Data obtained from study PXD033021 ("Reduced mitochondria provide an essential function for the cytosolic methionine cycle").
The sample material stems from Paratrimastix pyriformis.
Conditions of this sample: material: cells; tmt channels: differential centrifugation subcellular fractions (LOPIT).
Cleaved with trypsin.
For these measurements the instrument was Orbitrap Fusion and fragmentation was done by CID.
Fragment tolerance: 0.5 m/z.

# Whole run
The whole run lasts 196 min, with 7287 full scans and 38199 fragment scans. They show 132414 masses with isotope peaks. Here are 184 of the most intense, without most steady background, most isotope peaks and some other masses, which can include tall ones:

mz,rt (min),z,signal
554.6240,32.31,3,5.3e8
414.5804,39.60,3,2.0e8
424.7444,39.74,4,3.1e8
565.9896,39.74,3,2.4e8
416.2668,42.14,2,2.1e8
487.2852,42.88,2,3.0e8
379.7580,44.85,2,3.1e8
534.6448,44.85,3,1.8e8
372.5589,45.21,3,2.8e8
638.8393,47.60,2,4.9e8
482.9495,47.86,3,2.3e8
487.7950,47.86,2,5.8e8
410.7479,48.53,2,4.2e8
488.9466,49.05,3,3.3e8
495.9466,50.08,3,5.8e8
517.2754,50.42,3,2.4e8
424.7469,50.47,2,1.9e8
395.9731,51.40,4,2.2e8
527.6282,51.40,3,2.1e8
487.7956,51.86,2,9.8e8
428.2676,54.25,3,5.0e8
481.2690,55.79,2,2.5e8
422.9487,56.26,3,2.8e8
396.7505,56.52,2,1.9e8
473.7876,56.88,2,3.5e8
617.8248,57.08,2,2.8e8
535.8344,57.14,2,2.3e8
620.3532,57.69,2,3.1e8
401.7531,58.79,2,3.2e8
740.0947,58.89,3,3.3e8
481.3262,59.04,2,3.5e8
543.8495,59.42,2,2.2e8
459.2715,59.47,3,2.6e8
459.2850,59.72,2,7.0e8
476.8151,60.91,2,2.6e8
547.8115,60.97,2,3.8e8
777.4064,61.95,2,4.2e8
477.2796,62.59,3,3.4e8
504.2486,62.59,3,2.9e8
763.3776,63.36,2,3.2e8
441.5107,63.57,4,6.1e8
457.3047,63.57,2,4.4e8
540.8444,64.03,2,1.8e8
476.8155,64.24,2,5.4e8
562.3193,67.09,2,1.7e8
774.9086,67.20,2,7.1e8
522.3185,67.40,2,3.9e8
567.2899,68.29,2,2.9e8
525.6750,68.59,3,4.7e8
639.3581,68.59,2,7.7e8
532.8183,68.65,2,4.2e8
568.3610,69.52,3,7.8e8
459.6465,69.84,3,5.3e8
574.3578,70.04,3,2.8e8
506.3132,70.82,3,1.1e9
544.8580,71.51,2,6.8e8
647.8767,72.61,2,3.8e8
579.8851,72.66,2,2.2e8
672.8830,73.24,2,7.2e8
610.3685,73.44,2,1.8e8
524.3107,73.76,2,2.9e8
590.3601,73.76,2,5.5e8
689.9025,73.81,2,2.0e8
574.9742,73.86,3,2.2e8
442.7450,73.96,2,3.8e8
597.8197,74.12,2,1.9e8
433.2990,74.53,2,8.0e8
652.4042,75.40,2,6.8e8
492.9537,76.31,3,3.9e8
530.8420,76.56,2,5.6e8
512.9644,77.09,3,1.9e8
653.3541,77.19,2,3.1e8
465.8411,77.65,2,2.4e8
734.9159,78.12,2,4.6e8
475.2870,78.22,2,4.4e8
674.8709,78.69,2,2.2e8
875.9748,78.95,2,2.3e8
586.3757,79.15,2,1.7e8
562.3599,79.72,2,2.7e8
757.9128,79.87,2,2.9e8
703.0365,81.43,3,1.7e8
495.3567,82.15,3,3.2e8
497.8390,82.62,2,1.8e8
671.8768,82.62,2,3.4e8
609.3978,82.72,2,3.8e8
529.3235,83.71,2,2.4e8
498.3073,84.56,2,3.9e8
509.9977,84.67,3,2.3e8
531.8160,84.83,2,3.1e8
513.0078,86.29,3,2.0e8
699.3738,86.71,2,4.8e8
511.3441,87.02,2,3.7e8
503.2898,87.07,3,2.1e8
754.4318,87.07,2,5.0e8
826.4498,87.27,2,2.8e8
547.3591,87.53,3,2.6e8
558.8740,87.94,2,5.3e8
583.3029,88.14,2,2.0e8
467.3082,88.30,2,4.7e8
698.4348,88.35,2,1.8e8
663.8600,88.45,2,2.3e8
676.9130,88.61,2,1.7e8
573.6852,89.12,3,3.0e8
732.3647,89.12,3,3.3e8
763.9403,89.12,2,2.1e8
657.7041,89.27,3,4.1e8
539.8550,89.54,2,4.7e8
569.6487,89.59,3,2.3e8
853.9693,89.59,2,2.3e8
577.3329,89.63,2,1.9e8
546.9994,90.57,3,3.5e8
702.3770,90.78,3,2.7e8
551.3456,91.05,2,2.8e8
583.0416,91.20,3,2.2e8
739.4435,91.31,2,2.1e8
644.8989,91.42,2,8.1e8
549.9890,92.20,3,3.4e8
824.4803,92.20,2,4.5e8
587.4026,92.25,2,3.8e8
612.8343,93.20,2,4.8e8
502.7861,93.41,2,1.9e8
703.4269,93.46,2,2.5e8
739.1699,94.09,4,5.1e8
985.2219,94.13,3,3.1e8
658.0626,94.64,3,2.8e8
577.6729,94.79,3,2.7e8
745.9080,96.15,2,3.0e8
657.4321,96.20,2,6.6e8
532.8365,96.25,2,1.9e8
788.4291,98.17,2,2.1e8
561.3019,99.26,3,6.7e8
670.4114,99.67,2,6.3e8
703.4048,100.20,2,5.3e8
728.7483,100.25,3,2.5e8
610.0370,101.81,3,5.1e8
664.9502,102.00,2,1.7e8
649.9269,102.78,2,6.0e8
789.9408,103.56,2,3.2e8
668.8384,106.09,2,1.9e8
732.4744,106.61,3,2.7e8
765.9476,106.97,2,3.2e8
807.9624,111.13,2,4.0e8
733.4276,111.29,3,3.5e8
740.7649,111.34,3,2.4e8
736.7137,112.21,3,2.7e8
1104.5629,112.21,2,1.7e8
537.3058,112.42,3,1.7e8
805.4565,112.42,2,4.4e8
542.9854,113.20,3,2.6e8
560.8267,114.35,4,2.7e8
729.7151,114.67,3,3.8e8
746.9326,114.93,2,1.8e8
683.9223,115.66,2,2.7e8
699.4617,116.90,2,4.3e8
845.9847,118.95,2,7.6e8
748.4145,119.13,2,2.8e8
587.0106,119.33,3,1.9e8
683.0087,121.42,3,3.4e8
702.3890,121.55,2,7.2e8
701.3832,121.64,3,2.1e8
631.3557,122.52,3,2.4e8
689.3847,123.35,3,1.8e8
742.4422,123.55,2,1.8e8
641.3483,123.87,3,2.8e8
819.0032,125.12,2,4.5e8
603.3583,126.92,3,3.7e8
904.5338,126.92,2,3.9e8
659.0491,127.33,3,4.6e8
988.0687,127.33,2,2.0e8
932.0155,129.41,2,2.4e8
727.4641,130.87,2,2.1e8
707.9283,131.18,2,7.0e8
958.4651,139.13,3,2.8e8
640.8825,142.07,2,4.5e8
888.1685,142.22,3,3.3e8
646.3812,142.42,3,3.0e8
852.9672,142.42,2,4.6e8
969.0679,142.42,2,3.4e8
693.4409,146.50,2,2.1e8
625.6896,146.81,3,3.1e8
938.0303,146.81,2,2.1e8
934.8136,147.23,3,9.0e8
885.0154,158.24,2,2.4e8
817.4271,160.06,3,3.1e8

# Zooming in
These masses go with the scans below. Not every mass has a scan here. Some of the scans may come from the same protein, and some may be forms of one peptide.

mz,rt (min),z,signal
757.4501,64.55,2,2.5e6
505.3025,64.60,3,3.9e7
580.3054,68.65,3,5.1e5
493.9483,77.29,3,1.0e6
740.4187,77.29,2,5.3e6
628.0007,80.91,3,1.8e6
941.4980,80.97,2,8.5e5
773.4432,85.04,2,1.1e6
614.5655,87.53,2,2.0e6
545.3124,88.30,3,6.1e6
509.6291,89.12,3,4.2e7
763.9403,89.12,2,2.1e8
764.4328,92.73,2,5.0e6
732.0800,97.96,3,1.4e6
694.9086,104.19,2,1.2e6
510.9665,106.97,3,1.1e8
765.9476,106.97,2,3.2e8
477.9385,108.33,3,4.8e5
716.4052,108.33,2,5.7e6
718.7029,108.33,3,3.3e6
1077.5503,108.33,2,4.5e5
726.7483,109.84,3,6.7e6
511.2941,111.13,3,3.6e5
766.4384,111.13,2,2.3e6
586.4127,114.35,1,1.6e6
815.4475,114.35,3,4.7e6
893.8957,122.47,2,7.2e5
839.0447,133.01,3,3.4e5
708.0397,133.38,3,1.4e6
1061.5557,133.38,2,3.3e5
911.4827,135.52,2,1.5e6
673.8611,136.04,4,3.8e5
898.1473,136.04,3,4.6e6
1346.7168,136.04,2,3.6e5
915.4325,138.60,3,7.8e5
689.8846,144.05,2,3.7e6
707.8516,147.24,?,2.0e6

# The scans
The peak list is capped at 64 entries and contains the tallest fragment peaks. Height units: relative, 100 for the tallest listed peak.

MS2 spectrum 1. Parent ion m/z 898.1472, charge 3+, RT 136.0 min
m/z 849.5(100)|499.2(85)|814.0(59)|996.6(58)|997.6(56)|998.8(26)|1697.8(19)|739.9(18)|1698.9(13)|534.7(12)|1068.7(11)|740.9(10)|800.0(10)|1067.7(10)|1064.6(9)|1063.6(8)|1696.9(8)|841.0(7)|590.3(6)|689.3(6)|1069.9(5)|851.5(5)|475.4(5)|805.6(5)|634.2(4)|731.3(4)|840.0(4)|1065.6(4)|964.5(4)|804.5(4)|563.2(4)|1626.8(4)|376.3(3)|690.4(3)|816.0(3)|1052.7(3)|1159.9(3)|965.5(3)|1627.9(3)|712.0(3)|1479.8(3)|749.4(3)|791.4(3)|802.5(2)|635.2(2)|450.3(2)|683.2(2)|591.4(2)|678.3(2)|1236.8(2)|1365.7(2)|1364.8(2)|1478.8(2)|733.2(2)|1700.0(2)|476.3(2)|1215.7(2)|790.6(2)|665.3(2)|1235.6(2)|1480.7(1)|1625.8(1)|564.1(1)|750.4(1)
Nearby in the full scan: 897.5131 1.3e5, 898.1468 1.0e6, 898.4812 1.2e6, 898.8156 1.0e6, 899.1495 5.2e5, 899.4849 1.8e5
Identified fragments:
y1: 376.3
y2: 475.4
y2 isotope: 476.3
y7 2+: 499.2
y8 2+: 534.7
b3: 563.2
b3 isotope: 564.1
y3: 590.3
y3 isotope: 591.4
b4: 678.3
y4: 689.3
b13 2+: 739.9
b5: 749.4
b5 isotope: 750.4
y5: 802.5
b14-H2O 2+: 804.5
b15-H2O 2+: 840.0
b7: 964.5
b7 isotope: 965.5
y7: 996.6
b8: 1063.6
y8: 1067.7
b10: 1235.6
b13: 1478.8
b14: 1625.8
b15: 1696.9
Putative peptide: [+229.1629]-YGIDATNVGDEGGFAPPIVDVK[+229.1629], probability 99%
Protein: phosphopyruvate hydratase (PAPYR_1396, A0SNX4)

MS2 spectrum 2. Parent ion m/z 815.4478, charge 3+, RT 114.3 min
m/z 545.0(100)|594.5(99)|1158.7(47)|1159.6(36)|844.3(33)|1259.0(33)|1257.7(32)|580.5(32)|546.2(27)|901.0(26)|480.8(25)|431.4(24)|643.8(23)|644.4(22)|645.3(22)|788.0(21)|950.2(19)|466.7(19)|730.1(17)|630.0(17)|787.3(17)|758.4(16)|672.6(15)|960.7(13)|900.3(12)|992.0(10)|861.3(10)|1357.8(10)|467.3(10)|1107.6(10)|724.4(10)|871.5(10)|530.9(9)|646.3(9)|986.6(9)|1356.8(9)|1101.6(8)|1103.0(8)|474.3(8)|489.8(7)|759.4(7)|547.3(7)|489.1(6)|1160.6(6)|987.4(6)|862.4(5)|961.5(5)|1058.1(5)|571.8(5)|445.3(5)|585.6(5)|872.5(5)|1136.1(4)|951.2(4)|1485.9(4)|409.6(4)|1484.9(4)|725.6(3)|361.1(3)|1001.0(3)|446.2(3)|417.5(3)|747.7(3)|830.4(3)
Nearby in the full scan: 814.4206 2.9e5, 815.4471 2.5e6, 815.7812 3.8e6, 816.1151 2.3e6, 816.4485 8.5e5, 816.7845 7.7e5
Identified fragments:
b5 2+: 431.4
y4: 445.3
b6 2+: 480.8
b7 2+: 545.0
b8 2+: 594.5
b9 2+: 643.8
b10 2+: 672.6
b4: 724.4
b4 isotope: 725.6
b11 2+: 730.1
y7: 758.4
y7 isotope: 759.4
b12 2+: 787.3
b13 2+: 844.3
b5 or y16 2+: 861.3
y8: 871.5
y8 isotope: 872.5
b15 2+: 950.2
b6: 960.7
b6 isotope: 961.5
y9: 986.6
y9 isotope: 987.4
y10: 1101.6
y11: 1158.7
y11 isotope: 1159.6
y12: 1257.7
y13: 1356.8
y14: 1484.9
y14 isotope: 1485.9
Putative peptide: [+229.1629]-M[+15.9949]IPHHVQVVGDDLLVTNVGR, probability 95%
Protein: phosphopyruvate hydratase (PAPYR_1396, A0SNX4)

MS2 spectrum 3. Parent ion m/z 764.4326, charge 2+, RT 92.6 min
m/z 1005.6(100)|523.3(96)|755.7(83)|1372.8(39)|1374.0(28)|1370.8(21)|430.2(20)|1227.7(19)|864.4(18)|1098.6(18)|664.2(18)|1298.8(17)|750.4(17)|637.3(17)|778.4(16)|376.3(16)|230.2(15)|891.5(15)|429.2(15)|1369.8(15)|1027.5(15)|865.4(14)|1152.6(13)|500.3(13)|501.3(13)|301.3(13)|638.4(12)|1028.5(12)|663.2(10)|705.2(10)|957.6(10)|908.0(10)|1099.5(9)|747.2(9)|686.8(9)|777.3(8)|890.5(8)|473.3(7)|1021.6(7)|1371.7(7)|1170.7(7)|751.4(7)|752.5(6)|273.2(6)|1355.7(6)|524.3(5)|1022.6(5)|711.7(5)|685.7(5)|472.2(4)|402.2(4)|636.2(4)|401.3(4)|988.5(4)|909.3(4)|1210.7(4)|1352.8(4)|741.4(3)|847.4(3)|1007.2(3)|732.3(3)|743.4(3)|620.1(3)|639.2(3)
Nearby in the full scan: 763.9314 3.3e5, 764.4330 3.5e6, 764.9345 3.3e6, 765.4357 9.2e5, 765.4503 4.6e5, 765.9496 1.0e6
Identified fragments:
a1: 273.2
b1: 301.3
y1: 376.3
a2: 401.3
b2: 429.2
a3: 472.2
b3: 500.3
y2: 523.3
y2 isotope: 524.3
y3: 637.3
b4: 663.2
y4: 750.4
y4 isotope: 751.4
p-H2O 2+: 755.7
b5: 778.4
y5: 865.4
b6: 891.5
b7-NH3: 988.5
b7: 1005.6
y6: 1028.5
b8: 1152.6
y8-NH3: 1210.7
y8: 1227.7
Putative peptide: [+229.1629]-AQAYN[+0.9840]LNFK[+229.1629], probability 45%; else [+229.1629]-AQAYNLN[+0.9840]FK[+229.1629], probability 30%; else [+229.1629]-AQ[+0.9840]AYNLNFK[+229.1629], probability 20%
The fragments leave the site open.
Protein: phosphopyruvate hydratase (PAPYR_1396, A0SNX4)

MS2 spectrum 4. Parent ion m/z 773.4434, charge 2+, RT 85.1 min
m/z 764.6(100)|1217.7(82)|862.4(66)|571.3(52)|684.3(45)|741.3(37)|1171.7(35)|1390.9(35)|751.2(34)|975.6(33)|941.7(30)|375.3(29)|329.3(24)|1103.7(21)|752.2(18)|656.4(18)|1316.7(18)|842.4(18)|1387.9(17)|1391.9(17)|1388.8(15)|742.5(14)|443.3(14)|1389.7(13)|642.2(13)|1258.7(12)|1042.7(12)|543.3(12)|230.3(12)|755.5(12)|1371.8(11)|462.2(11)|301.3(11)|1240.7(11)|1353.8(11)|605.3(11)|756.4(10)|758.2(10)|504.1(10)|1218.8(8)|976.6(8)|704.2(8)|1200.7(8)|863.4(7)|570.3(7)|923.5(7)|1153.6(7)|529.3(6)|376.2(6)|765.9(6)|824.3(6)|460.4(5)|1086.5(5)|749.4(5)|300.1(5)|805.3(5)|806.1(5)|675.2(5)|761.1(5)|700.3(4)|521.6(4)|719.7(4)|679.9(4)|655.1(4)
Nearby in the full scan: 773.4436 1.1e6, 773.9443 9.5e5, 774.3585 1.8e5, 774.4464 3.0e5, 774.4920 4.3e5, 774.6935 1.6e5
Identified fragments:
a1: 301.3
b1: 329.3
y3: 375.3
y3 isotope: 376.2
b2: 443.3
y4: 504.1
a3: 543.3
b3: 571.3
y5: 605.3
a4: 656.4
b4: 684.3
b5: 741.3
b5 isotope: 742.5
p-H2O 2+: 764.6
y7: 805.3
b6-H2O: 824.3
b6: 842.4
y8: 862.4
y8 isotope: 863.4
b7-H2O: 923.5
b7: 941.7
y9: 975.6
y9 isotope: 976.6
b8: 1042.7
y10-NH3: 1086.5
y10: 1103.7
b9-H2O: 1153.6
b9: 1171.7
y11-NH3: 1200.7
y11: 1217.7
y11 isotope: 1218.8
b10-H2O: 1240.7
b10: 1258.7
b11-H2O: 1353.8
b11: 1371.8
Putative peptide: [+229.1629]-VNQIGTVTESIR, probability 99%
Protein: phosphopyruvate hydratase (PAPYR_1396, A0SNX4)

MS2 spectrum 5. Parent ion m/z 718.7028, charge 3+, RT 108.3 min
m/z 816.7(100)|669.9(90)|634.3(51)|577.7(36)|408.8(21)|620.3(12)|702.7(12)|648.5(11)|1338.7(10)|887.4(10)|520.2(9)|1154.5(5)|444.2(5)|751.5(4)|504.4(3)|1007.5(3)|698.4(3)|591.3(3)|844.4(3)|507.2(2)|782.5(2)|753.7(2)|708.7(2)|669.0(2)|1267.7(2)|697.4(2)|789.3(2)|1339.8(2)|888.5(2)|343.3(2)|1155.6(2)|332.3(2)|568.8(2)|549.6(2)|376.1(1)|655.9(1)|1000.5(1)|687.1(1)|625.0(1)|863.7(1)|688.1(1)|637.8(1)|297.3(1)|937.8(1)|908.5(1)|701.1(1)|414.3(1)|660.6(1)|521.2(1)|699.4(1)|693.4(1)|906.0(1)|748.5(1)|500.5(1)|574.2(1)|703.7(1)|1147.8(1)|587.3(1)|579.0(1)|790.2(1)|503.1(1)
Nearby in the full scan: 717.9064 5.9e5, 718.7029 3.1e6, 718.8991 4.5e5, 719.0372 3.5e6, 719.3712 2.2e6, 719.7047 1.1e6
Identified fragments:
y8 2+: 408.8
y9 2+: 444.2
b6 2+: 504.4
y4: 520.2
y4 isotope: 521.2
b7 2+: 577.7
y5: 591.3
b8 2+: 634.3
y6: 648.5
b9 2+: 669.9
b4-NH3: 698.4
b4-NH3 isotope: 699.4
b11 2+: 753.7
b12 2+: 782.5
b5: 844.4
y9: 887.4
y9 isotope: 888.5
b6: 1007.5
b7: 1154.5
b7 isotope: 1155.6
b8: 1267.7
b9: 1338.7
b9 isotope: 1339.8
Putative peptide: [+229.1629]-LPM[+15.9949]QEYM[+15.9949]IAPAGAPTFR, probability 99%
Protein: phosphopyruvate hydratase (PAPYR_1396, A0SNX4)

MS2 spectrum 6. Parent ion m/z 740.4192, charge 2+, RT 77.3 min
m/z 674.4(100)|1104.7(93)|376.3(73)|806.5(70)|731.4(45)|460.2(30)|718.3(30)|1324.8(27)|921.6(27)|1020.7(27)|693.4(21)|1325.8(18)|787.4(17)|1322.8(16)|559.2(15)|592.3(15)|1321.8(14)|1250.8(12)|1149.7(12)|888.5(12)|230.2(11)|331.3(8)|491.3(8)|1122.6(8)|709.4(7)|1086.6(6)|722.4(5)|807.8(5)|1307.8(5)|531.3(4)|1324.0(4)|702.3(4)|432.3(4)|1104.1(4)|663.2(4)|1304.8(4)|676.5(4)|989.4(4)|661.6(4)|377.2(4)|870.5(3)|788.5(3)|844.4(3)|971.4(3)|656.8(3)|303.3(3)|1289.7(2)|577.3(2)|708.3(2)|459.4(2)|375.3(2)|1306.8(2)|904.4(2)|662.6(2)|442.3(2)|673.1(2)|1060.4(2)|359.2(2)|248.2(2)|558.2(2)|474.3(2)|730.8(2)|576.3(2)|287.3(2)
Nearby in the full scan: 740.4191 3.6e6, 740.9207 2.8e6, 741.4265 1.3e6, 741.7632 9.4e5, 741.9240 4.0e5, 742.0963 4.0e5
Identified fragments:
a1: 303.3
b1: 331.3
y1-NH3: 359.2
y1: 376.3
y1 isotope: 377.2
a2: 432.3
b2-H2O: 442.3
b2: 460.2
y2-NH3: 474.3
y2: 491.3
a3: 531.3
b3: 559.2
y3: 592.3
b4: 674.4
y4: 693.4
p-H2O 2+: 731.4
b5: 787.4
y5: 806.5
b6-H2O: 870.5
b6: 888.5
y6-NH3: 904.4
y6: 921.6
b7-H2O: 971.4
b7: 989.4
y7: 1020.7
b8-H2O: 1086.6
b8: 1104.7
y8: 1149.7
Putative peptide: [+229.1629]-TEVDLTTDK[+229.1629], probability 99%
Protein: phosphopyruvate hydratase (PAPYR_1396, A0SNX4)

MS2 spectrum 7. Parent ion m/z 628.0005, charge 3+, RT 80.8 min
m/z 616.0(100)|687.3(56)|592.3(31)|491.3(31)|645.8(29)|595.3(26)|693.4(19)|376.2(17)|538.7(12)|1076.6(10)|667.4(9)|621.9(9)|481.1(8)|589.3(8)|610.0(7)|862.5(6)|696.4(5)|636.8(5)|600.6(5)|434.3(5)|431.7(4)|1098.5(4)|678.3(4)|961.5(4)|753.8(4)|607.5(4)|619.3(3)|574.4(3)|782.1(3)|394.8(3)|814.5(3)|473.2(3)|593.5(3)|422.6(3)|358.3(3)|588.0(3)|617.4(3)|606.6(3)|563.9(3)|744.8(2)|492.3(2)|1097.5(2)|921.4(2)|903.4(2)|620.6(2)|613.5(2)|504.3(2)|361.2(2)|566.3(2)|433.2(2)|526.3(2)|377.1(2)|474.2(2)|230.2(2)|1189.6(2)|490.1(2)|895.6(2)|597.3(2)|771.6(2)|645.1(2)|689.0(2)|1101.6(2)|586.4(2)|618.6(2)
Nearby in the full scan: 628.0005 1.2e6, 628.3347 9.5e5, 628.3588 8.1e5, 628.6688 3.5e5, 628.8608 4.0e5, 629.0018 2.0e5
Against scan 6, the neutral mass is about 402.16 Da heavier. Recurring here: that scan's y1, y2, y3 and y4. Moved by the same mass: that scan's b2 to 862.5 (b6 here), b3 to 961.5 (b7 here), b4 to 1076.6 (b8 here), b5 to 1189.6 (b9 here).
Identified fragments:
y1-H2O: 358.3
y1: 376.2
y1 isotope: 377.1
b2: 434.3
b7 2+: 481.1
y2: 491.3
y2 isotope: 492.3
b8 2+: 538.7
y3-H2O: 574.4
y3: 592.3
y3 isotope: 593.5
b9 2+: 595.3
p-H2O 3+: 621.9
b10 2+: 645.8
y10-H2O 2+: 667.4
b11-H2O 2+: 687.3
y4: 693.4
b11 2+: 696.4
b6: 862.5
b7: 961.5
b8: 1076.6
b9: 1189.6
Putative peptide: [+229.1629]-GM[+15.9949]PTTEVDLTTDK[+229.1629], probability 99%
Protein: phosphopyruvate hydratase (PAPYR_1396, A0SNX4)

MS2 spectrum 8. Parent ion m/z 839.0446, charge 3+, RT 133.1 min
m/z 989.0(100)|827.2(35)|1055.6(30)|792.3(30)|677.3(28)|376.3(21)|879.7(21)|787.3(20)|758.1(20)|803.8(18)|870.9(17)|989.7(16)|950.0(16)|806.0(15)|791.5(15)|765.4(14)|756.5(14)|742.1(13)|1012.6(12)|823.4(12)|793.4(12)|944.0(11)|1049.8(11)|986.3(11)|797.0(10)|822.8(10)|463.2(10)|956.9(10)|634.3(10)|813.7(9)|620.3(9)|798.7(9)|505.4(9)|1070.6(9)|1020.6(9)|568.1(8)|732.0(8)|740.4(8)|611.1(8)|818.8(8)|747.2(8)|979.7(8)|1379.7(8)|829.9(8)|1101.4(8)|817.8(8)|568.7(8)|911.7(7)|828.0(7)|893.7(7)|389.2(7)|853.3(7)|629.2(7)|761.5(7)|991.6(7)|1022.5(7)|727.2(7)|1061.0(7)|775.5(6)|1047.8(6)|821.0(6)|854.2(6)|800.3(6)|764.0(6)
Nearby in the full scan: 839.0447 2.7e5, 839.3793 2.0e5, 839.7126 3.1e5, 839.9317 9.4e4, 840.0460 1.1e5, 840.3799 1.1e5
Identified fragments:
y1: 376.3
y2: 505.4
y8 2+: 568.7
b6-H2O: 611.1
y3: 620.3
b6: 629.2
y9 2+: 634.3
y4: 677.3
b7: 758.1
y11 2+: 765.4
y5: 792.3
y5 isotope: 793.4
b14-H2O 2+: 797.0
b14 2+: 806.0
y12 2+: 822.8
y13 2+: 879.7
y14 2+: 944.0
b9: 986.3
b19 2+: 1070.6
b10: 1101.4
b12: 1379.7
Putative peptide: SVENQAELDDFMC[+57.0215]ALDGDEK[+229.1629], probability 99%
Protein: phosphopyruvate hydratase (PAPYR_1396, A0SNX4)

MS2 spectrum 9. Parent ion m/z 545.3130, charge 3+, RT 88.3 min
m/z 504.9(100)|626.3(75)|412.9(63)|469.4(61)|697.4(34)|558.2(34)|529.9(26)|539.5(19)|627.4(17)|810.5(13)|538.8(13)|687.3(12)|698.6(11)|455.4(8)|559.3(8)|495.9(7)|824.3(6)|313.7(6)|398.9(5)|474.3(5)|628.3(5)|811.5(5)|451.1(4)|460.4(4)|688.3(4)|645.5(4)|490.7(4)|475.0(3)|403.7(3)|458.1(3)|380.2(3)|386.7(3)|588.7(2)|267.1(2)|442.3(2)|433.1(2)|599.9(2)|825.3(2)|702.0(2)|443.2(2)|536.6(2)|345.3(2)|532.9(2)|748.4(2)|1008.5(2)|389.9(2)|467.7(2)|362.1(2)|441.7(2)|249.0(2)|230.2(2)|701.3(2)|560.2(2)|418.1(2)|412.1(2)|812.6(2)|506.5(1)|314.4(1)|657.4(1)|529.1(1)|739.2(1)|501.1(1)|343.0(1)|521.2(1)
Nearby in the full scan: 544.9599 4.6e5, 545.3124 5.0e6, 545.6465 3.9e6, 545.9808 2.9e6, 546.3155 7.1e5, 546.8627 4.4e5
Identified fragments:
y6 2+: 313.7
y3: 345.3
b5 2+: 412.9
y4: 458.1
b6 2+: 469.4
y9 2+: 474.3
b7 2+: 504.9
y10-H2O 2+: 529.9
y10 2+: 538.8
p-H2O 3+: 539.5
b3: 558.2
b3 isotope: 559.3
b9 2+: 588.7
y6: 626.3
y6 isotope: 627.4
b10 2+: 645.5
b4: 687.3
b4 isotope: 688.3
y7: 697.4
b11 2+: 702.0
y8: 810.5
y8 isotope: 811.5
b5: 824.3
b5 isotope: 825.3
b7: 1008.5
Putative peptide: [+229.1629]-NVN[+0.9840]EHLAPALIGR, probability 75%; else [+229.1629]-N[+0.9840]VNEHLAPALIGR, probability 25%
The fragments leave the site open.
Protein: phosphopyruvate hydratase (PAPYR_1396, A0SNX4)

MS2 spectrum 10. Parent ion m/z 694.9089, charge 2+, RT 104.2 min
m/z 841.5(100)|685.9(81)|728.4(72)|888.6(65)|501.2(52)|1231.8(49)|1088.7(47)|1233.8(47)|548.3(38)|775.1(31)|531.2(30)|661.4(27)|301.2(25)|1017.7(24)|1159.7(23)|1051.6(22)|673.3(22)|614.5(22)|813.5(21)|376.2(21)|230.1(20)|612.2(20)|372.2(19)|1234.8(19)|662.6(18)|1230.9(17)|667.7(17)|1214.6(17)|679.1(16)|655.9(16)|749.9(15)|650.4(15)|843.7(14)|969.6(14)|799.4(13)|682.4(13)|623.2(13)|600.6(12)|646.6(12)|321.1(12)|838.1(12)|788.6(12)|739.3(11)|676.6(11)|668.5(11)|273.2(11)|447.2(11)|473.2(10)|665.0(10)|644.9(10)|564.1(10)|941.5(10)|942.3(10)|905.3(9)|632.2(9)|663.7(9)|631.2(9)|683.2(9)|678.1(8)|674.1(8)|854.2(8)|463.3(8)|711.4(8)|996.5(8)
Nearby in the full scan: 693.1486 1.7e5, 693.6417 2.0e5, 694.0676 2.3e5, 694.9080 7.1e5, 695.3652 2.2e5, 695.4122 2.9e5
Identified fragments:
a1: 273.2
b1: 301.2
y2-NH3: 321.1
b2: 372.2
a3: 473.2
b3: 501.2
y4-NH3: 531.2
y4: 548.3
b4: 614.5
y5: 661.4
p-H2O 2+: 685.9
b5-NH3: 711.4
b5: 728.4
a6: 813.5
b6: 841.5
y7: 888.6
y8: 1017.7
b8: 1051.6
y9: 1088.7
b9: 1214.6
Putative peptide: [+229.1629]-AAELNIPLYR, probability 99%
Protein: phosphopyruvate hydratase (PAPYR_1396, A0SNX4)

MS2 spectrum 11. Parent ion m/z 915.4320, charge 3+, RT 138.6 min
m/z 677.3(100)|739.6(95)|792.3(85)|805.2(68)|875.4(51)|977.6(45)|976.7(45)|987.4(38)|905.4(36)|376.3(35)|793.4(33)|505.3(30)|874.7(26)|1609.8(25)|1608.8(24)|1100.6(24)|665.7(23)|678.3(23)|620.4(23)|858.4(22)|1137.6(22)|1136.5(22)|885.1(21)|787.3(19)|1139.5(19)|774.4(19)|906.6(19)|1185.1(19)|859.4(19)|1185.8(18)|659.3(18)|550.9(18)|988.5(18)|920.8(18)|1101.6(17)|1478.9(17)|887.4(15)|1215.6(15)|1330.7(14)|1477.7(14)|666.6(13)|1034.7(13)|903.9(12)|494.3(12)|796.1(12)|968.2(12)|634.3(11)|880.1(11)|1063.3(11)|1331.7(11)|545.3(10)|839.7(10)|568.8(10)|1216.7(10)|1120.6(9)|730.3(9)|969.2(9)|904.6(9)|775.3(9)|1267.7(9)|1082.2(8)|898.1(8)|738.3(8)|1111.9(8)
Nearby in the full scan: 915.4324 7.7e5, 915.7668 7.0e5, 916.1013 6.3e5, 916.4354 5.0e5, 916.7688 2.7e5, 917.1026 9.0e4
Compared with scan 8, the neutral mass is about 229.16 Da heavier. Shared peaks include scan 8's y1, y2, y3, y4, y5, y8 2+ and y9 2+. Shifted by that mass: scan 8's b6 to 858.4, b7 to 987.4, b9 to 1215.6, b10 to 1330.7, b12 to 1608.8.
Identified fragments:
y1: 376.3
y2: 505.3
b3: 545.3
y8 2+: 568.8
y3: 620.4
y9 2+: 634.3
b4: 659.3
b10 2+: 665.7
y4: 677.3
y4 isotope: 678.3
b11-H2O 2+: 730.3
b11 2+: 739.6
y5-H2O: 774.4
y5-H2O isotope: 775.3
b5: 787.3
y5: 792.3
y5 isotope: 793.4
b12 2+: 805.2
b6: 858.4
b13 2+: 885.1
y6-H2O: 887.4
y6: 905.4
y6 isotope: 906.6
b14 2+: 920.8
b15-H2O 2+: 968.2
y7 or b15 2+: 976.7
b7: 987.4
b7 isotope: 988.5
b16 2+ or y16-H2O 2+: 1034.7
b17 2+: 1063.3
b8 or y17 2+: 1100.6
b18 2+: 1120.6
y8: 1136.5
b19 2+: 1185.1
b9: 1215.6
b9 isotope: 1216.7
y9: 1267.7
b10: 1330.7
b10 isotope: 1331.7
b11: 1477.7
b12: 1608.8
b12 isotope: 1609.8
Putative peptide: [+229.1629]-SVENQAELDDFMC[+57.0215]ALDGDEK[+229.1629], probability 99%
Protein: phosphopyruvate hydratase (PAPYR_1396, A0SNX4)

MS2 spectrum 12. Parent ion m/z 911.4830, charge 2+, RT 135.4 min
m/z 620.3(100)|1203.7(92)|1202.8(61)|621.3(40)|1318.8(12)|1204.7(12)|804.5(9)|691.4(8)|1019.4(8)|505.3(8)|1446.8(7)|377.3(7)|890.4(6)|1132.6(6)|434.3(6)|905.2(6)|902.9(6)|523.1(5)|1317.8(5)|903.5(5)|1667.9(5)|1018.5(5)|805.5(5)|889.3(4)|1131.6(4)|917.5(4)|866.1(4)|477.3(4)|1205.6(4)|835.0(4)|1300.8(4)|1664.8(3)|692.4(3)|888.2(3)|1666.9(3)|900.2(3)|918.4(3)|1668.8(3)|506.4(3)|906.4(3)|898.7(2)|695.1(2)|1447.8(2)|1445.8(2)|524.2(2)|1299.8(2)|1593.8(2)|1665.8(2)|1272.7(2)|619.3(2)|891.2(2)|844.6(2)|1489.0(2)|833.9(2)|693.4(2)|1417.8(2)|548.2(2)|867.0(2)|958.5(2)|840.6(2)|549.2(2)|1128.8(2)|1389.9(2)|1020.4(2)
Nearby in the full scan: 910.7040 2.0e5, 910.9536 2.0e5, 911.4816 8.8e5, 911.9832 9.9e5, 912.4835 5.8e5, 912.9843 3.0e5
Identified fragments:
b1: 377.3
b2: 434.3
b3: 505.3
b3 isotope: 506.4
b4: 620.3
b4 isotope: 621.3
b5: 691.4
b5 isotope: 692.4
b6: 804.5
b6 isotope: 805.5
b7: 917.5
b7 isotope: 918.4
y9: 1018.5
y10: 1131.6
y11: 1202.8
y12-H2O: 1299.8
y12-NH3: 1300.8
y14: 1445.8
Putative peptide: [+229.1629]-FGAN[+0.9840]AILPISMAAC[+57.0215]R, probability 99%
Protein: phosphopyruvate hydratase (PAPYR_1396, A0SNX4)

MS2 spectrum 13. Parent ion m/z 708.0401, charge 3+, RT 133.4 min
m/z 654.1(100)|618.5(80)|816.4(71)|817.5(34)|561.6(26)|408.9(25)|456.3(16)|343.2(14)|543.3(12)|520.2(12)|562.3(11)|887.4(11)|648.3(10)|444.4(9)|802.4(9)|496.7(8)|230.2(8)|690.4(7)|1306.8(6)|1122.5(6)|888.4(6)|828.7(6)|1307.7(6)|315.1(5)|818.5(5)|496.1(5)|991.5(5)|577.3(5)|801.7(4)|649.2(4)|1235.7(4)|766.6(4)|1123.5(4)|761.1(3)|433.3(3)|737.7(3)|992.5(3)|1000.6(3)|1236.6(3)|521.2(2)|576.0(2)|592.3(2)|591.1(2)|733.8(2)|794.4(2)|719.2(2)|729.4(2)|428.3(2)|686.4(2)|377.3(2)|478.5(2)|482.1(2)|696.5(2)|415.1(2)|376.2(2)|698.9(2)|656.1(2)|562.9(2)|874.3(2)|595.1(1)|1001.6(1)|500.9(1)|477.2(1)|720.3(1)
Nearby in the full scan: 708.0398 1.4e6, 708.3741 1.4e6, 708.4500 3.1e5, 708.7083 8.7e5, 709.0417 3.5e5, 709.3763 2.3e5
Compared with scan 5, the neutral mass is about 31.99 Da lighter. Recurring here: that scan's y4, y5, y6, y8 2+, y9 and y9 2+. Moved by the same mass, divided by the ion's charge: that scan's b7 to 1122.5, b8 to 1235.7, b8 2+ to 618.5, b9 to 1306.8, b9 2+ to 654.1.
Identified fragments:
a1: 315.1
b1: 343.2
y8 2+: 408.9
y9 2+: 444.4
b6 2+: 496.7
y4: 520.2
y4 isotope: 521.2
a3: 543.3
y5: 591.1
b8 2+: 618.5
y6: 648.3
y6 isotope: 649.2
b9 2+: 654.1
y7: 719.2
b12 2+: 766.6
b13 2+: 802.4
y8: 816.4
y8 isotope: 817.5
y9: 887.4
y9 isotope: 888.4
b6: 991.5
b6 isotope: 992.5
y10: 1000.6
y10 isotope: 1001.6
b7: 1122.5
b7 isotope: 1123.5
b8: 1235.7
b8 isotope: 1236.6
b9: 1306.8
b9 isotope: 1307.7
Putative peptide: [+229.1629]-LPMQEYMIAPAGAPTFR, probability 99%
Protein: phosphopyruvate hydratase (PAPYR_1396, A0SNX4)

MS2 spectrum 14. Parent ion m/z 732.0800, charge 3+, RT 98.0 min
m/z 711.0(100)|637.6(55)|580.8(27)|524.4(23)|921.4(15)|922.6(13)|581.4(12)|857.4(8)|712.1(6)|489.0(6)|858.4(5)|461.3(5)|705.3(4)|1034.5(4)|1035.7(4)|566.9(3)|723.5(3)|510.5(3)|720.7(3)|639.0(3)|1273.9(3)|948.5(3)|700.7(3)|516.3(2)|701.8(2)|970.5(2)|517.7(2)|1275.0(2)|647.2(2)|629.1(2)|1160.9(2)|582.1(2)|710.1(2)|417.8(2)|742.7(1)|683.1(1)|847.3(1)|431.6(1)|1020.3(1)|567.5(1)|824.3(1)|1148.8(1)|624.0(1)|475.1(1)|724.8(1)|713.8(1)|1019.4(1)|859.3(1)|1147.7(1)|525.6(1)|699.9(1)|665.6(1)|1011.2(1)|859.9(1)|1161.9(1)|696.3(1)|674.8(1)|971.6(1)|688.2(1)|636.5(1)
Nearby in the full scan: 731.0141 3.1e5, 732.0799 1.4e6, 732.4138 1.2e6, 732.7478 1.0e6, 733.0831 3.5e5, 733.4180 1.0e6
Identified fragments:
y8 2+: 461.3
b5 2+: 489.0
b6 2+: 524.4
b7 2+: 580.8
b8 2+: 637.6
y6: 711.0
y6 isotope: 712.1
y8: 921.4
a5: 948.5
y9: 1034.5
b8: 1273.9
b8 isotope: 1275.0
Putative peptide: [+229.1629]-K[+229.1629]FGANAILPISM[+15.9949]AAC[+57.0215]R, probability 99%
Protein: phosphopyruvate hydratase (PAPYR_1396, A0SNX4)

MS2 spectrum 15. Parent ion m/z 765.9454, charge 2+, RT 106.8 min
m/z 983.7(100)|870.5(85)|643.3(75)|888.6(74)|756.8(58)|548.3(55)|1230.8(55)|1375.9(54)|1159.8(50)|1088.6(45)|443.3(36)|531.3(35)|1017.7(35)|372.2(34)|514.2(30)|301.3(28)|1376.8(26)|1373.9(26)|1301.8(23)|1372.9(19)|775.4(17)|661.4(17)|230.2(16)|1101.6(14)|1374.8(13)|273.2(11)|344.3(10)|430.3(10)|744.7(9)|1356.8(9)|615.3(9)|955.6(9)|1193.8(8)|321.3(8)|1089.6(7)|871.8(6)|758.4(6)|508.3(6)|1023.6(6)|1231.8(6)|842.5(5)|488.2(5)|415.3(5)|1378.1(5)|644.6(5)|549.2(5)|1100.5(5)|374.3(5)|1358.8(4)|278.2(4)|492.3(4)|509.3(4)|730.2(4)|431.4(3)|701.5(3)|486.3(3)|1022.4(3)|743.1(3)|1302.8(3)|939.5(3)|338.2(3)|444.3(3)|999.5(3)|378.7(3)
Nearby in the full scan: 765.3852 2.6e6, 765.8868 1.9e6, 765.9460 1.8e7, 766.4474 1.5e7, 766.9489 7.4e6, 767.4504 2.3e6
Compared with scan 10, this peptide measures about 142.07 Da heavier. Recurring here: that scan's b1, b2, y4, y5, y7, y8 and y9. Moved by the same mass: scan 10's b3 to 643.3 (b5 here), b5 to 870.5 (b7 here), b6 to 983.7 (b8 here), b8 to 1193.8 (b10 here), b9 to 1356.8 (b11 here).
Identified fragments:
a1: 273.2
b1: 301.3
y2-NH3: 321.3
y2: 338.2
a2: 344.3
b2: 372.2
a3: 415.3
b3: 443.3
b3 isotope: 444.3
a4: 486.3
b4: 514.2
y4-NH3: 531.3
y4: 548.3
y4 isotope: 549.2
a5: 615.3
b5: 643.3
y5: 661.4
p-H2O 2+: 756.8
y6-NH3: 758.4
y6: 775.4
a7: 842.5
b7: 870.5
y7: 888.6
a8: 955.6
b8: 983.7
y8-H2O: 999.5
y8: 1017.7
y9: 1088.6
y9 isotope: 1089.6
y10: 1159.8
b10: 1193.8
y11: 1230.8
y11 isotope: 1231.8
b11: 1356.8
Putative peptide: [+229.1629]-AAAAELNIPLYR, probability 99%
Protein: phosphopyruvate hydratase (PAPYR_1396, A0SNX4)

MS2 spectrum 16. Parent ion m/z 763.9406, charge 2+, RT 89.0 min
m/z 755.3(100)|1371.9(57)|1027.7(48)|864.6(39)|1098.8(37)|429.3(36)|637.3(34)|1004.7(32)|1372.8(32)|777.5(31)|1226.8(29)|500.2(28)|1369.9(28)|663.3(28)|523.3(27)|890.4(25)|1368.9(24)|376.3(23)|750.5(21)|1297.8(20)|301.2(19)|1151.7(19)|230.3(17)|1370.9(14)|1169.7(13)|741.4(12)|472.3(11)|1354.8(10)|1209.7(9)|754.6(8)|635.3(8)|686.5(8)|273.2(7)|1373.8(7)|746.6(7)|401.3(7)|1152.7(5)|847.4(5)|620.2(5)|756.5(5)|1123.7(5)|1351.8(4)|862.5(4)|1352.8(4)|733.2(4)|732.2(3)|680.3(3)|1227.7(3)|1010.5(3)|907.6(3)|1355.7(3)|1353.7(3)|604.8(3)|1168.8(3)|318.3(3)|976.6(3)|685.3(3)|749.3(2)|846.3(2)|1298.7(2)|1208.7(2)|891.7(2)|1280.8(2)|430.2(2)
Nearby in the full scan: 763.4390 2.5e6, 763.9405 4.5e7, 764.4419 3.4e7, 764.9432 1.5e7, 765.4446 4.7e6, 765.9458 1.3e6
Identified fragments:
a1: 273.2
b1: 301.2
y1: 376.3
a2: 401.3
b2: 429.3
b2 isotope: 430.2
a3: 472.3
b3: 500.2
y2: 523.3
a4: 635.3
y3: 637.3
b4: 663.3
y4: 750.5
p-H2O 2+: 755.3
b5: 777.5
y5-NH3: 847.4
a6: 862.5
y5: 864.6
b6: 890.4
a7: 976.6
b7: 1004.7
y6-NH3: 1010.5
y6: 1027.7
y7: 1098.8
b8: 1151.7
b8 isotope: 1152.7
y8-H2O: 1208.7
y8-NH3: 1209.7
y8: 1226.8
y8 isotope: 1227.7
Putative peptide: [+229.1629]-AQAYNLNFK[+229.1629], probability 99%
Protein: phosphopyruvate hydratase (PAPYR_1396, A0SNX4)

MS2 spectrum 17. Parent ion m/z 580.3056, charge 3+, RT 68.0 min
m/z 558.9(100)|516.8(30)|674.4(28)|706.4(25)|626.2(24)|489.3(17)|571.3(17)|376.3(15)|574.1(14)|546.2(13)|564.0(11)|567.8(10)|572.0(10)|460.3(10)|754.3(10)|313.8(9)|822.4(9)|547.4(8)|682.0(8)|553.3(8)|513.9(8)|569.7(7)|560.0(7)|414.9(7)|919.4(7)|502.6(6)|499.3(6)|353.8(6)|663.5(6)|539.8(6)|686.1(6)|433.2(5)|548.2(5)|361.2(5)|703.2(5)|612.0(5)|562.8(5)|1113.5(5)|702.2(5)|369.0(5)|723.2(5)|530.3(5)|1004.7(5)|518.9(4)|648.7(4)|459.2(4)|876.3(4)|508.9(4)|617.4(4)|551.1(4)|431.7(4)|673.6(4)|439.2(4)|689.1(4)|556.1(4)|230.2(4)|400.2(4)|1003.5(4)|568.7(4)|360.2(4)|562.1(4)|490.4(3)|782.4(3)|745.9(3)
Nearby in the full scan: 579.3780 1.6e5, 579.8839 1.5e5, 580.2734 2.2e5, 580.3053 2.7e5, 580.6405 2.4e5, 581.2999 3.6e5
Identified fragments:
y3 2+: 313.8
y1: 376.3
y5 2+: 459.2
y2: 489.3
y2 isotope: 490.4
y6 2+: 508.9
y3 or b8 2+: 626.2
y9 2+: 682.0
b4: 723.2
y4: 754.3
b5: 822.4
b7: 1113.5
Putative peptide: [+229.1629]-M[+15.9949]GC[+57.0215]EVYQHLK[+229.1629], probability 99%
Protein: phosphopyruvate hydratase (PAPYR_1396, A0SNX4)

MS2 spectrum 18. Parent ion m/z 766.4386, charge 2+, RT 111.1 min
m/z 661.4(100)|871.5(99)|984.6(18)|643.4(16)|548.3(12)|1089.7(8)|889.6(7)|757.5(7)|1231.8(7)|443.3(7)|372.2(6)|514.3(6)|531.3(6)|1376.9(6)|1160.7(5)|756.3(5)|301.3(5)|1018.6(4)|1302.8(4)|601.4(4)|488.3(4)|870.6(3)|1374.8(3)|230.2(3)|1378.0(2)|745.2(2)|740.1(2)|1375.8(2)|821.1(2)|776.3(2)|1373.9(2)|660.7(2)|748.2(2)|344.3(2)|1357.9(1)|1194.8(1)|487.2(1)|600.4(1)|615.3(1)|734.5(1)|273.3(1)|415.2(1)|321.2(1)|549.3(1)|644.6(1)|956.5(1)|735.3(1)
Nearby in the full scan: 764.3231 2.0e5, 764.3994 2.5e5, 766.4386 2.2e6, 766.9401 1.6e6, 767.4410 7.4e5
Relative to scan 15, the neutral mass is about 0.99 Da heavier. Recurring here: that scan's b1, b2, b3, b4, b5, y4 and y5.
Identified fragments:
a1: 273.3
b1: 301.3
a2: 344.3
b2: 372.2
b3: 443.3
b4: 514.3
y4-NH3: 531.3
y4: 548.3
y4 isotope: 549.3
b5: 643.4
b5 isotope: 644.6
y5: 661.4
b6: 756.3
p-H2O 2+: 757.5
b7: 871.5
y7: 889.6
b8: 984.6
y8: 1018.6
y9: 1089.7
y10: 1160.7
b10: 1194.8
y11: 1231.8
Putative peptide: [+229.1629]-AAAAELN[+0.9840]IPLYR, probability 99%
Protein: phosphopyruvate hydratase (PAPYR_1396, A0SNX4)

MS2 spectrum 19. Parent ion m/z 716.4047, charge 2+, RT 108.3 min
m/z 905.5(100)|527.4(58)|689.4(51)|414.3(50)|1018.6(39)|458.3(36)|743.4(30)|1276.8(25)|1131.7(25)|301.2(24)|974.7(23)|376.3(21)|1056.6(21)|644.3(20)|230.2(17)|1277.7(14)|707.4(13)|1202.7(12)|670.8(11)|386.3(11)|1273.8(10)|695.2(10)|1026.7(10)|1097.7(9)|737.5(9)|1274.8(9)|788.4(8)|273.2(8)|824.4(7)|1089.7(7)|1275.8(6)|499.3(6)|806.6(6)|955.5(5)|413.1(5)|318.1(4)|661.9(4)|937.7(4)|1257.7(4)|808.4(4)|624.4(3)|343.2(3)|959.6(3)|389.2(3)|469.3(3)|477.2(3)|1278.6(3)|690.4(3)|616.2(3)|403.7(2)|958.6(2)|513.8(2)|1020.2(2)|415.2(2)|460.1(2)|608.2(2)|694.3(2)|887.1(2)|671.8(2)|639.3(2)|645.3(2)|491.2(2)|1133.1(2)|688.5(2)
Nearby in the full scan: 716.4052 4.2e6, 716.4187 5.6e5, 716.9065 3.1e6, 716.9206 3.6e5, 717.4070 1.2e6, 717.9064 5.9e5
Compared with scan 12, this peptide measures about 390.16 Da lighter. The peaks in common include scan 12's y9 and y10. Moved by the same mass: scan 12's b5 to 301.2 (b1 here), b6 to 414.3 (b2 here), b7 to 527.4 (b3 here).
Identified fragments:
a1: 273.2
b1: 301.2
y2-NH3: 318.1
a2: 386.3
y3-NH3: 389.2
b2: 414.3
b2 isotope: 415.2
y4-NH3: 460.1
y4: 477.2
a3: 499.3
b3: 527.4
y5: 608.2
b4: 624.4
y6: 695.2
p-H2O 2+: 707.4
b5: 737.5
b6-H2O: 806.6
y7: 808.4
b6: 824.4
y8: 905.5
b7-H2O: 937.7
b7: 955.5
y9: 1018.6
b8: 1026.7
b9: 1097.7
y10: 1131.7
b10: 1257.7
Putative peptide: [+229.1629]-AILPISMAAC[+57.0215]R, probability 99%
Protein: phosphopyruvate hydratase (PAPYR_1396, A0SNX4)

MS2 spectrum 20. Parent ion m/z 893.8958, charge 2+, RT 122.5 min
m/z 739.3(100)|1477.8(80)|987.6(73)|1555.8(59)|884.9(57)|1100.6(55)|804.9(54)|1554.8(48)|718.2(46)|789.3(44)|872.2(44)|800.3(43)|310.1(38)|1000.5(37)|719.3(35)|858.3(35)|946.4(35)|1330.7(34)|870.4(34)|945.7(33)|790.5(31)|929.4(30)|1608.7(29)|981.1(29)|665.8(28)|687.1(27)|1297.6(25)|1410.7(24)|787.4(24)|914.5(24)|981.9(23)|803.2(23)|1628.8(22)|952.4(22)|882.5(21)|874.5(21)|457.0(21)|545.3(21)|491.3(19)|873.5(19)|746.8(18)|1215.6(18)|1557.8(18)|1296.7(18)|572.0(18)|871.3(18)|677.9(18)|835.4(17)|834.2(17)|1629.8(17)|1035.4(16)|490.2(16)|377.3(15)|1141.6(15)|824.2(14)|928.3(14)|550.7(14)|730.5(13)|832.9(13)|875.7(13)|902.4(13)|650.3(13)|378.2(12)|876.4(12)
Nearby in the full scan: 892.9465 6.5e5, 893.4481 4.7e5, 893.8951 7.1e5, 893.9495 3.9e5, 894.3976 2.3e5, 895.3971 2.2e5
Relative to scan 11, this peptide measures about 957.50 Da lighter. Shared peaks include that scan's b3, b5, b7, b9, b10, b11 and b12. Shifted by that mass: scan 11's y9 to 310.1 (y2 here).
Identified fragments:
y2: 310.1
b3: 545.3
b5: 787.4
y6: 800.3
p-H2O 2+: 884.9
y7: 929.4
b7: 987.6
y8: 1000.5
b8: 1100.6
b9: 1215.6
b10: 1330.7
b11: 1477.8
b12: 1608.7
Putative peptide: [+229.1629]-SVENQAELDDFMC[+57.0215], probability 99%
Protein: phosphopyruvate hydratase (PAPYR_1396, A0SNX4)

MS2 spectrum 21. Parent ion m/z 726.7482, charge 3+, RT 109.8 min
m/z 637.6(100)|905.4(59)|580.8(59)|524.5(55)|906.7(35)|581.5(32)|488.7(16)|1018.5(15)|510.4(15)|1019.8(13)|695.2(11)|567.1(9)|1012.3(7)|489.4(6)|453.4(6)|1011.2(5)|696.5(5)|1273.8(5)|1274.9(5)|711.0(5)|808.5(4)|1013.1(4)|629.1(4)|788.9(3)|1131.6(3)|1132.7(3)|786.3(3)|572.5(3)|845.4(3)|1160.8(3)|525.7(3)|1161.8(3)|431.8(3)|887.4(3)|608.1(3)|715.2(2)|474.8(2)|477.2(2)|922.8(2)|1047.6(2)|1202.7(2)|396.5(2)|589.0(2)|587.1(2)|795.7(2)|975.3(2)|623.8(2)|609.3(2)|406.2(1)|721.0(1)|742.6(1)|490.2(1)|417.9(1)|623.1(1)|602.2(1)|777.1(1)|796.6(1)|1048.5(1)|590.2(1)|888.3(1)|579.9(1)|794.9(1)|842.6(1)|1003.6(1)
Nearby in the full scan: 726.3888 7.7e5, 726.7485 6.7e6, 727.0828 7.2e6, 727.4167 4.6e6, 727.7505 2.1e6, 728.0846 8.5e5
Relative to scan 14, this peptide measures about 16.00 Da lighter. Shared peaks include scan 14's b5 2+, b6 2+, b7 2+, b8 and b8 2+. Moved by the same mass, divided by the ion's charge: scan 14's y6 to 695.2, y8 to 905.4, y8 2+ to 453.4, y9 to 1018.5.
Identified fragments:
b4 2+: 431.8
y8 2+: 453.4
y4: 477.2
b5 2+: 488.7
b6 2+: 524.5
b7 2+: 580.8
y5: 608.1
b8 2+: 637.6
y6: 695.2
b11 2+: 786.3
y8: 905.4
y9: 1018.5
y10: 1131.6
b7: 1160.8
y11: 1202.7
b8: 1273.8
b8 isotope: 1274.9
Putative peptide: [+229.1629]-K[+229.1629]FGANAILPISMAAC[+57.0215]R, probability 99%
Protein: phosphopyruvate hydratase (PAPYR_1396, A0SNX4)

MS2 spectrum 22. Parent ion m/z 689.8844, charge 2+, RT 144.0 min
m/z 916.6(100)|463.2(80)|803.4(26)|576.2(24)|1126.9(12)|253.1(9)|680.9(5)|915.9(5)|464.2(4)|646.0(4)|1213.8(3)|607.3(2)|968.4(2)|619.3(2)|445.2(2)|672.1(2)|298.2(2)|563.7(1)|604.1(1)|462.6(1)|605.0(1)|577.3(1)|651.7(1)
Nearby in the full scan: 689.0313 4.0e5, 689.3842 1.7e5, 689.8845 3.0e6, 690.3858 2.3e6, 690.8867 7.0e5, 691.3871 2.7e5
Identified fragments:
y2: 253.1
y4: 463.2
y4 isotope: 464.2
y5: 576.2
y5 isotope: 577.3
b4: 619.3
p-H2O 2+: 680.9
b6: 803.4
b7: 916.6
b9: 1126.9
b10: 1213.8
Putative peptide: [+229.1629]-FGANAILPISM[+15.9949], probability 99%
Protein: phosphopyruvate hydratase (PAPYR_1396, A0SNX4)

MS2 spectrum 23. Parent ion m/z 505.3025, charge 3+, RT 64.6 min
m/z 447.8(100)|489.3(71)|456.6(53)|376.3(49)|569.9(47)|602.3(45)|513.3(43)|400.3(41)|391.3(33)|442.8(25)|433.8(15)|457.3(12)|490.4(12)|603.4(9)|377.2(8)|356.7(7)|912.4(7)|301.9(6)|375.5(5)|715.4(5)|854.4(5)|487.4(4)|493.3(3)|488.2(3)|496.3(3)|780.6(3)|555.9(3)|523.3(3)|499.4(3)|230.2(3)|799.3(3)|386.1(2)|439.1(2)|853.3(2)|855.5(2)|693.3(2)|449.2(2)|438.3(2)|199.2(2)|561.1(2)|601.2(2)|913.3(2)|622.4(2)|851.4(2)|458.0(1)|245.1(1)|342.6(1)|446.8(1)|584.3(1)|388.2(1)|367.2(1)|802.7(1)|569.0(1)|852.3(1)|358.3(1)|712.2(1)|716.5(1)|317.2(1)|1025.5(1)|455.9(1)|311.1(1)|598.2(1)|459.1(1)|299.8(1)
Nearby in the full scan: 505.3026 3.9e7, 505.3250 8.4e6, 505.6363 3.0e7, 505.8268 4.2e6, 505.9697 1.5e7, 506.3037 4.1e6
Identified fragments:
y3 2+: 301.9
b4 2+: 356.7
y1: 376.3
y1 isotope: 377.2
b5-H2O 2+: 391.3
b5 2+: 400.3
b6-H2O 2+: 447.8
b6 2+: 456.6
y2: 489.3
y2 isotope: 490.4
p-H2O 3+: 499.4
b7 2+: 513.3
b8 2+: 569.9
y3: 602.3
y3 isotope: 603.4
y4: 715.4
y4 isotope: 716.5
b5: 799.3
b6: 912.4
b6 isotope: 913.3
Putative peptide: [+229.1629]-HAC[+57.0215]NSLLLK[+229.1629], probability 99%
Protein: phosphopyruvate hydratase (PAPYR_1396, A0SNX4)

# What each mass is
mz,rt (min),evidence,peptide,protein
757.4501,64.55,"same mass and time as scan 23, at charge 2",[+229.1629]-HAC[+57.0215]NSLLLK[+229.1629],phosphopyruvate hydratase (A0SNX4)
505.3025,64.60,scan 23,[+229.1629]-HAC[+57.0215]NSLLLK[+229.1629],phosphopyruvate hydratase (A0SNX4)
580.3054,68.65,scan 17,[+229.1629]-M[+15.9949]GC[+57.0215]EVYQHLK[+229.1629],phosphopyruvate hydratase (A0SNX4)
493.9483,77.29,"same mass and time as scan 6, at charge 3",[+229.1629]-TEVDLTTDK[+229.1629],phosphopyruvate hydratase (A0SNX4)
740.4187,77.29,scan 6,[+229.1629]-TEVDLTTDK[+229.1629],phosphopyruvate hydratase (A0SNX4)
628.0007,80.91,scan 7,[+229.1629]-GM[+15.9949]PTTEVDLTTDK[+229.1629],phosphopyruvate hydratase (A0SNX4)
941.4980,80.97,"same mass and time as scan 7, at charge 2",[+229.1629]-GM[+15.9949]PTTEVDLTTDK[+229.1629],phosphopyruvate hydratase (A0SNX4)
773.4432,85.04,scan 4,[+229.1629]-VNQIGTVTESIR,phosphopyruvate hydratase (A0SNX4)
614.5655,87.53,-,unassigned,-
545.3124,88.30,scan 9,[+229.1629]-NVN[+0.9840]EHLAPALIGR (site uncertain),phosphopyruvate hydratase (A0SNX4)
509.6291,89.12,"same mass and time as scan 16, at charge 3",[+229.1629]-AQAYNLNFK[+229.1629],phosphopyruvate hydratase (A0SNX4)
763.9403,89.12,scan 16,[+229.1629]-AQAYNLNFK[+229.1629],phosphopyruvate hydratase (A0SNX4)
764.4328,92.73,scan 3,[+229.1629]-AQAYN[+0.9840]LNFK[+229.1629] (site uncertain),phosphopyruvate hydratase (A0SNX4)
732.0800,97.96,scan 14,[+229.1629]-K[+229.1629]FGANAILPISM[+15.9949]AAC[+57.0215]R,phosphopyruvate hydratase (A0SNX4)
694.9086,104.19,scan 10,[+229.1629]-AAELNIPLYR,phosphopyruvate hydratase (A0SNX4)
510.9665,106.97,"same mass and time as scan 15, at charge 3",[+229.1629]-AAAAELNIPLYR,phosphopyruvate hydratase (A0SNX4)
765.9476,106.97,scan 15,[+229.1629]-AAAAELNIPLYR,phosphopyruvate hydratase (A0SNX4)
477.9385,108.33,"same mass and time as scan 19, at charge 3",[+229.1629]-AILPISMAAC[+57.0215]R,phosphopyruvate hydratase (A0SNX4)
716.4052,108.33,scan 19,[+229.1629]-AILPISMAAC[+57.0215]R,phosphopyruvate hydratase (A0SNX4)
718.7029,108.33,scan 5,[+229.1629]-LPM[+15.9949]QEYM[+15.9949]IAPAGAPTFR,phosphopyruvate hydratase (A0SNX4)
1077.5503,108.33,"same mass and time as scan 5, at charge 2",[+229.1629]-LPM[+15.9949]QEYM[+15.9949]IAPAGAPTFR,phosphopyruvate hydratase (A0SNX4)
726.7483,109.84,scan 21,[+229.1629]-K[+229.1629]FGANAILPISMAAC[+57.0215]R,phosphopyruvate hydratase (A0SNX4)
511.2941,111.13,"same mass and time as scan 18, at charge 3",[+229.1629]-AAAAELN[+0.9840]IPLYR,phosphopyruvate hydratase (A0SNX4)
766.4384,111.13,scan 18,[+229.1629]-AAAAELN[+0.9840]IPLYR,phosphopyruvate hydratase (A0SNX4)
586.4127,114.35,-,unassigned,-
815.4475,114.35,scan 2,[+229.1629]-M[+15.9949]IPHHVQVVGDDLLVTNVGR,phosphopyruvate hydratase (A0SNX4)
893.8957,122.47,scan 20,[+229.1629]-SVENQAELDDFMC[+57.0215],phosphopyruvate hydratase (A0SNX4)
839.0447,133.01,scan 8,SVENQAELDDFMC[+57.0215]ALDGDEK[+229.1629],phosphopyruvate hydratase (A0SNX4)
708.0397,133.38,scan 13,[+229.1629]-LPMQEYMIAPAGAPTFR,phosphopyruvate hydratase (A0SNX4)
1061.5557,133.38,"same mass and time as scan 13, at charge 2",[+229.1629]-LPMQEYMIAPAGAPTFR,phosphopyruvate hydratase (A0SNX4)
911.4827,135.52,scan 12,[+229.1629]-FGAN[+0.9840]AILPISMAAC[+57.0215]R,phosphopyruvate hydratase (A0SNX4)
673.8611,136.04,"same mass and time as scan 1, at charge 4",[+229.1629]-YGIDATNVGDEGGFAPPIVDVK[+229.1629],phosphopyruvate hydratase (A0SNX4)
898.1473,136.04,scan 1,[+229.1629]-YGIDATNVGDEGGFAPPIVDVK[+229.1629],phosphopyruvate hydratase (A0SNX4)
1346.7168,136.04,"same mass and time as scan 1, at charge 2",[+229.1629]-YGIDATNVGDEGGFAPPIVDVK[+229.1629],phosphopyruvate hydratase (A0SNX4)
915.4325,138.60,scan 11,[+229.1629]-SVENQAELDDFMC[+57.0215]ALDGDEK[+229.1629],phosphopyruvate hydratase (A0SNX4)
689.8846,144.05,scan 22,[+229.1629]-FGANAILPISM[+15.9949],phosphopyruvate hydratase (A0SNX4)
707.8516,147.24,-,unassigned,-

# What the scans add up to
- Scans 1, 2, 3, 4, 5, 6, 7, 8, 9, 10, 11, 12, 13, 14, 15, 16, 17, 18, 19, 20, 21, 22 and 23: 18 peptides of phosphopyruvate hydratase (PAPYR_1396, A0SNX4). These scans cover residues 18-30, 69-101, 104-131, 162-178, 183-192, 199-220, 255-263, 312-331 and 339-359 of its 440 residues.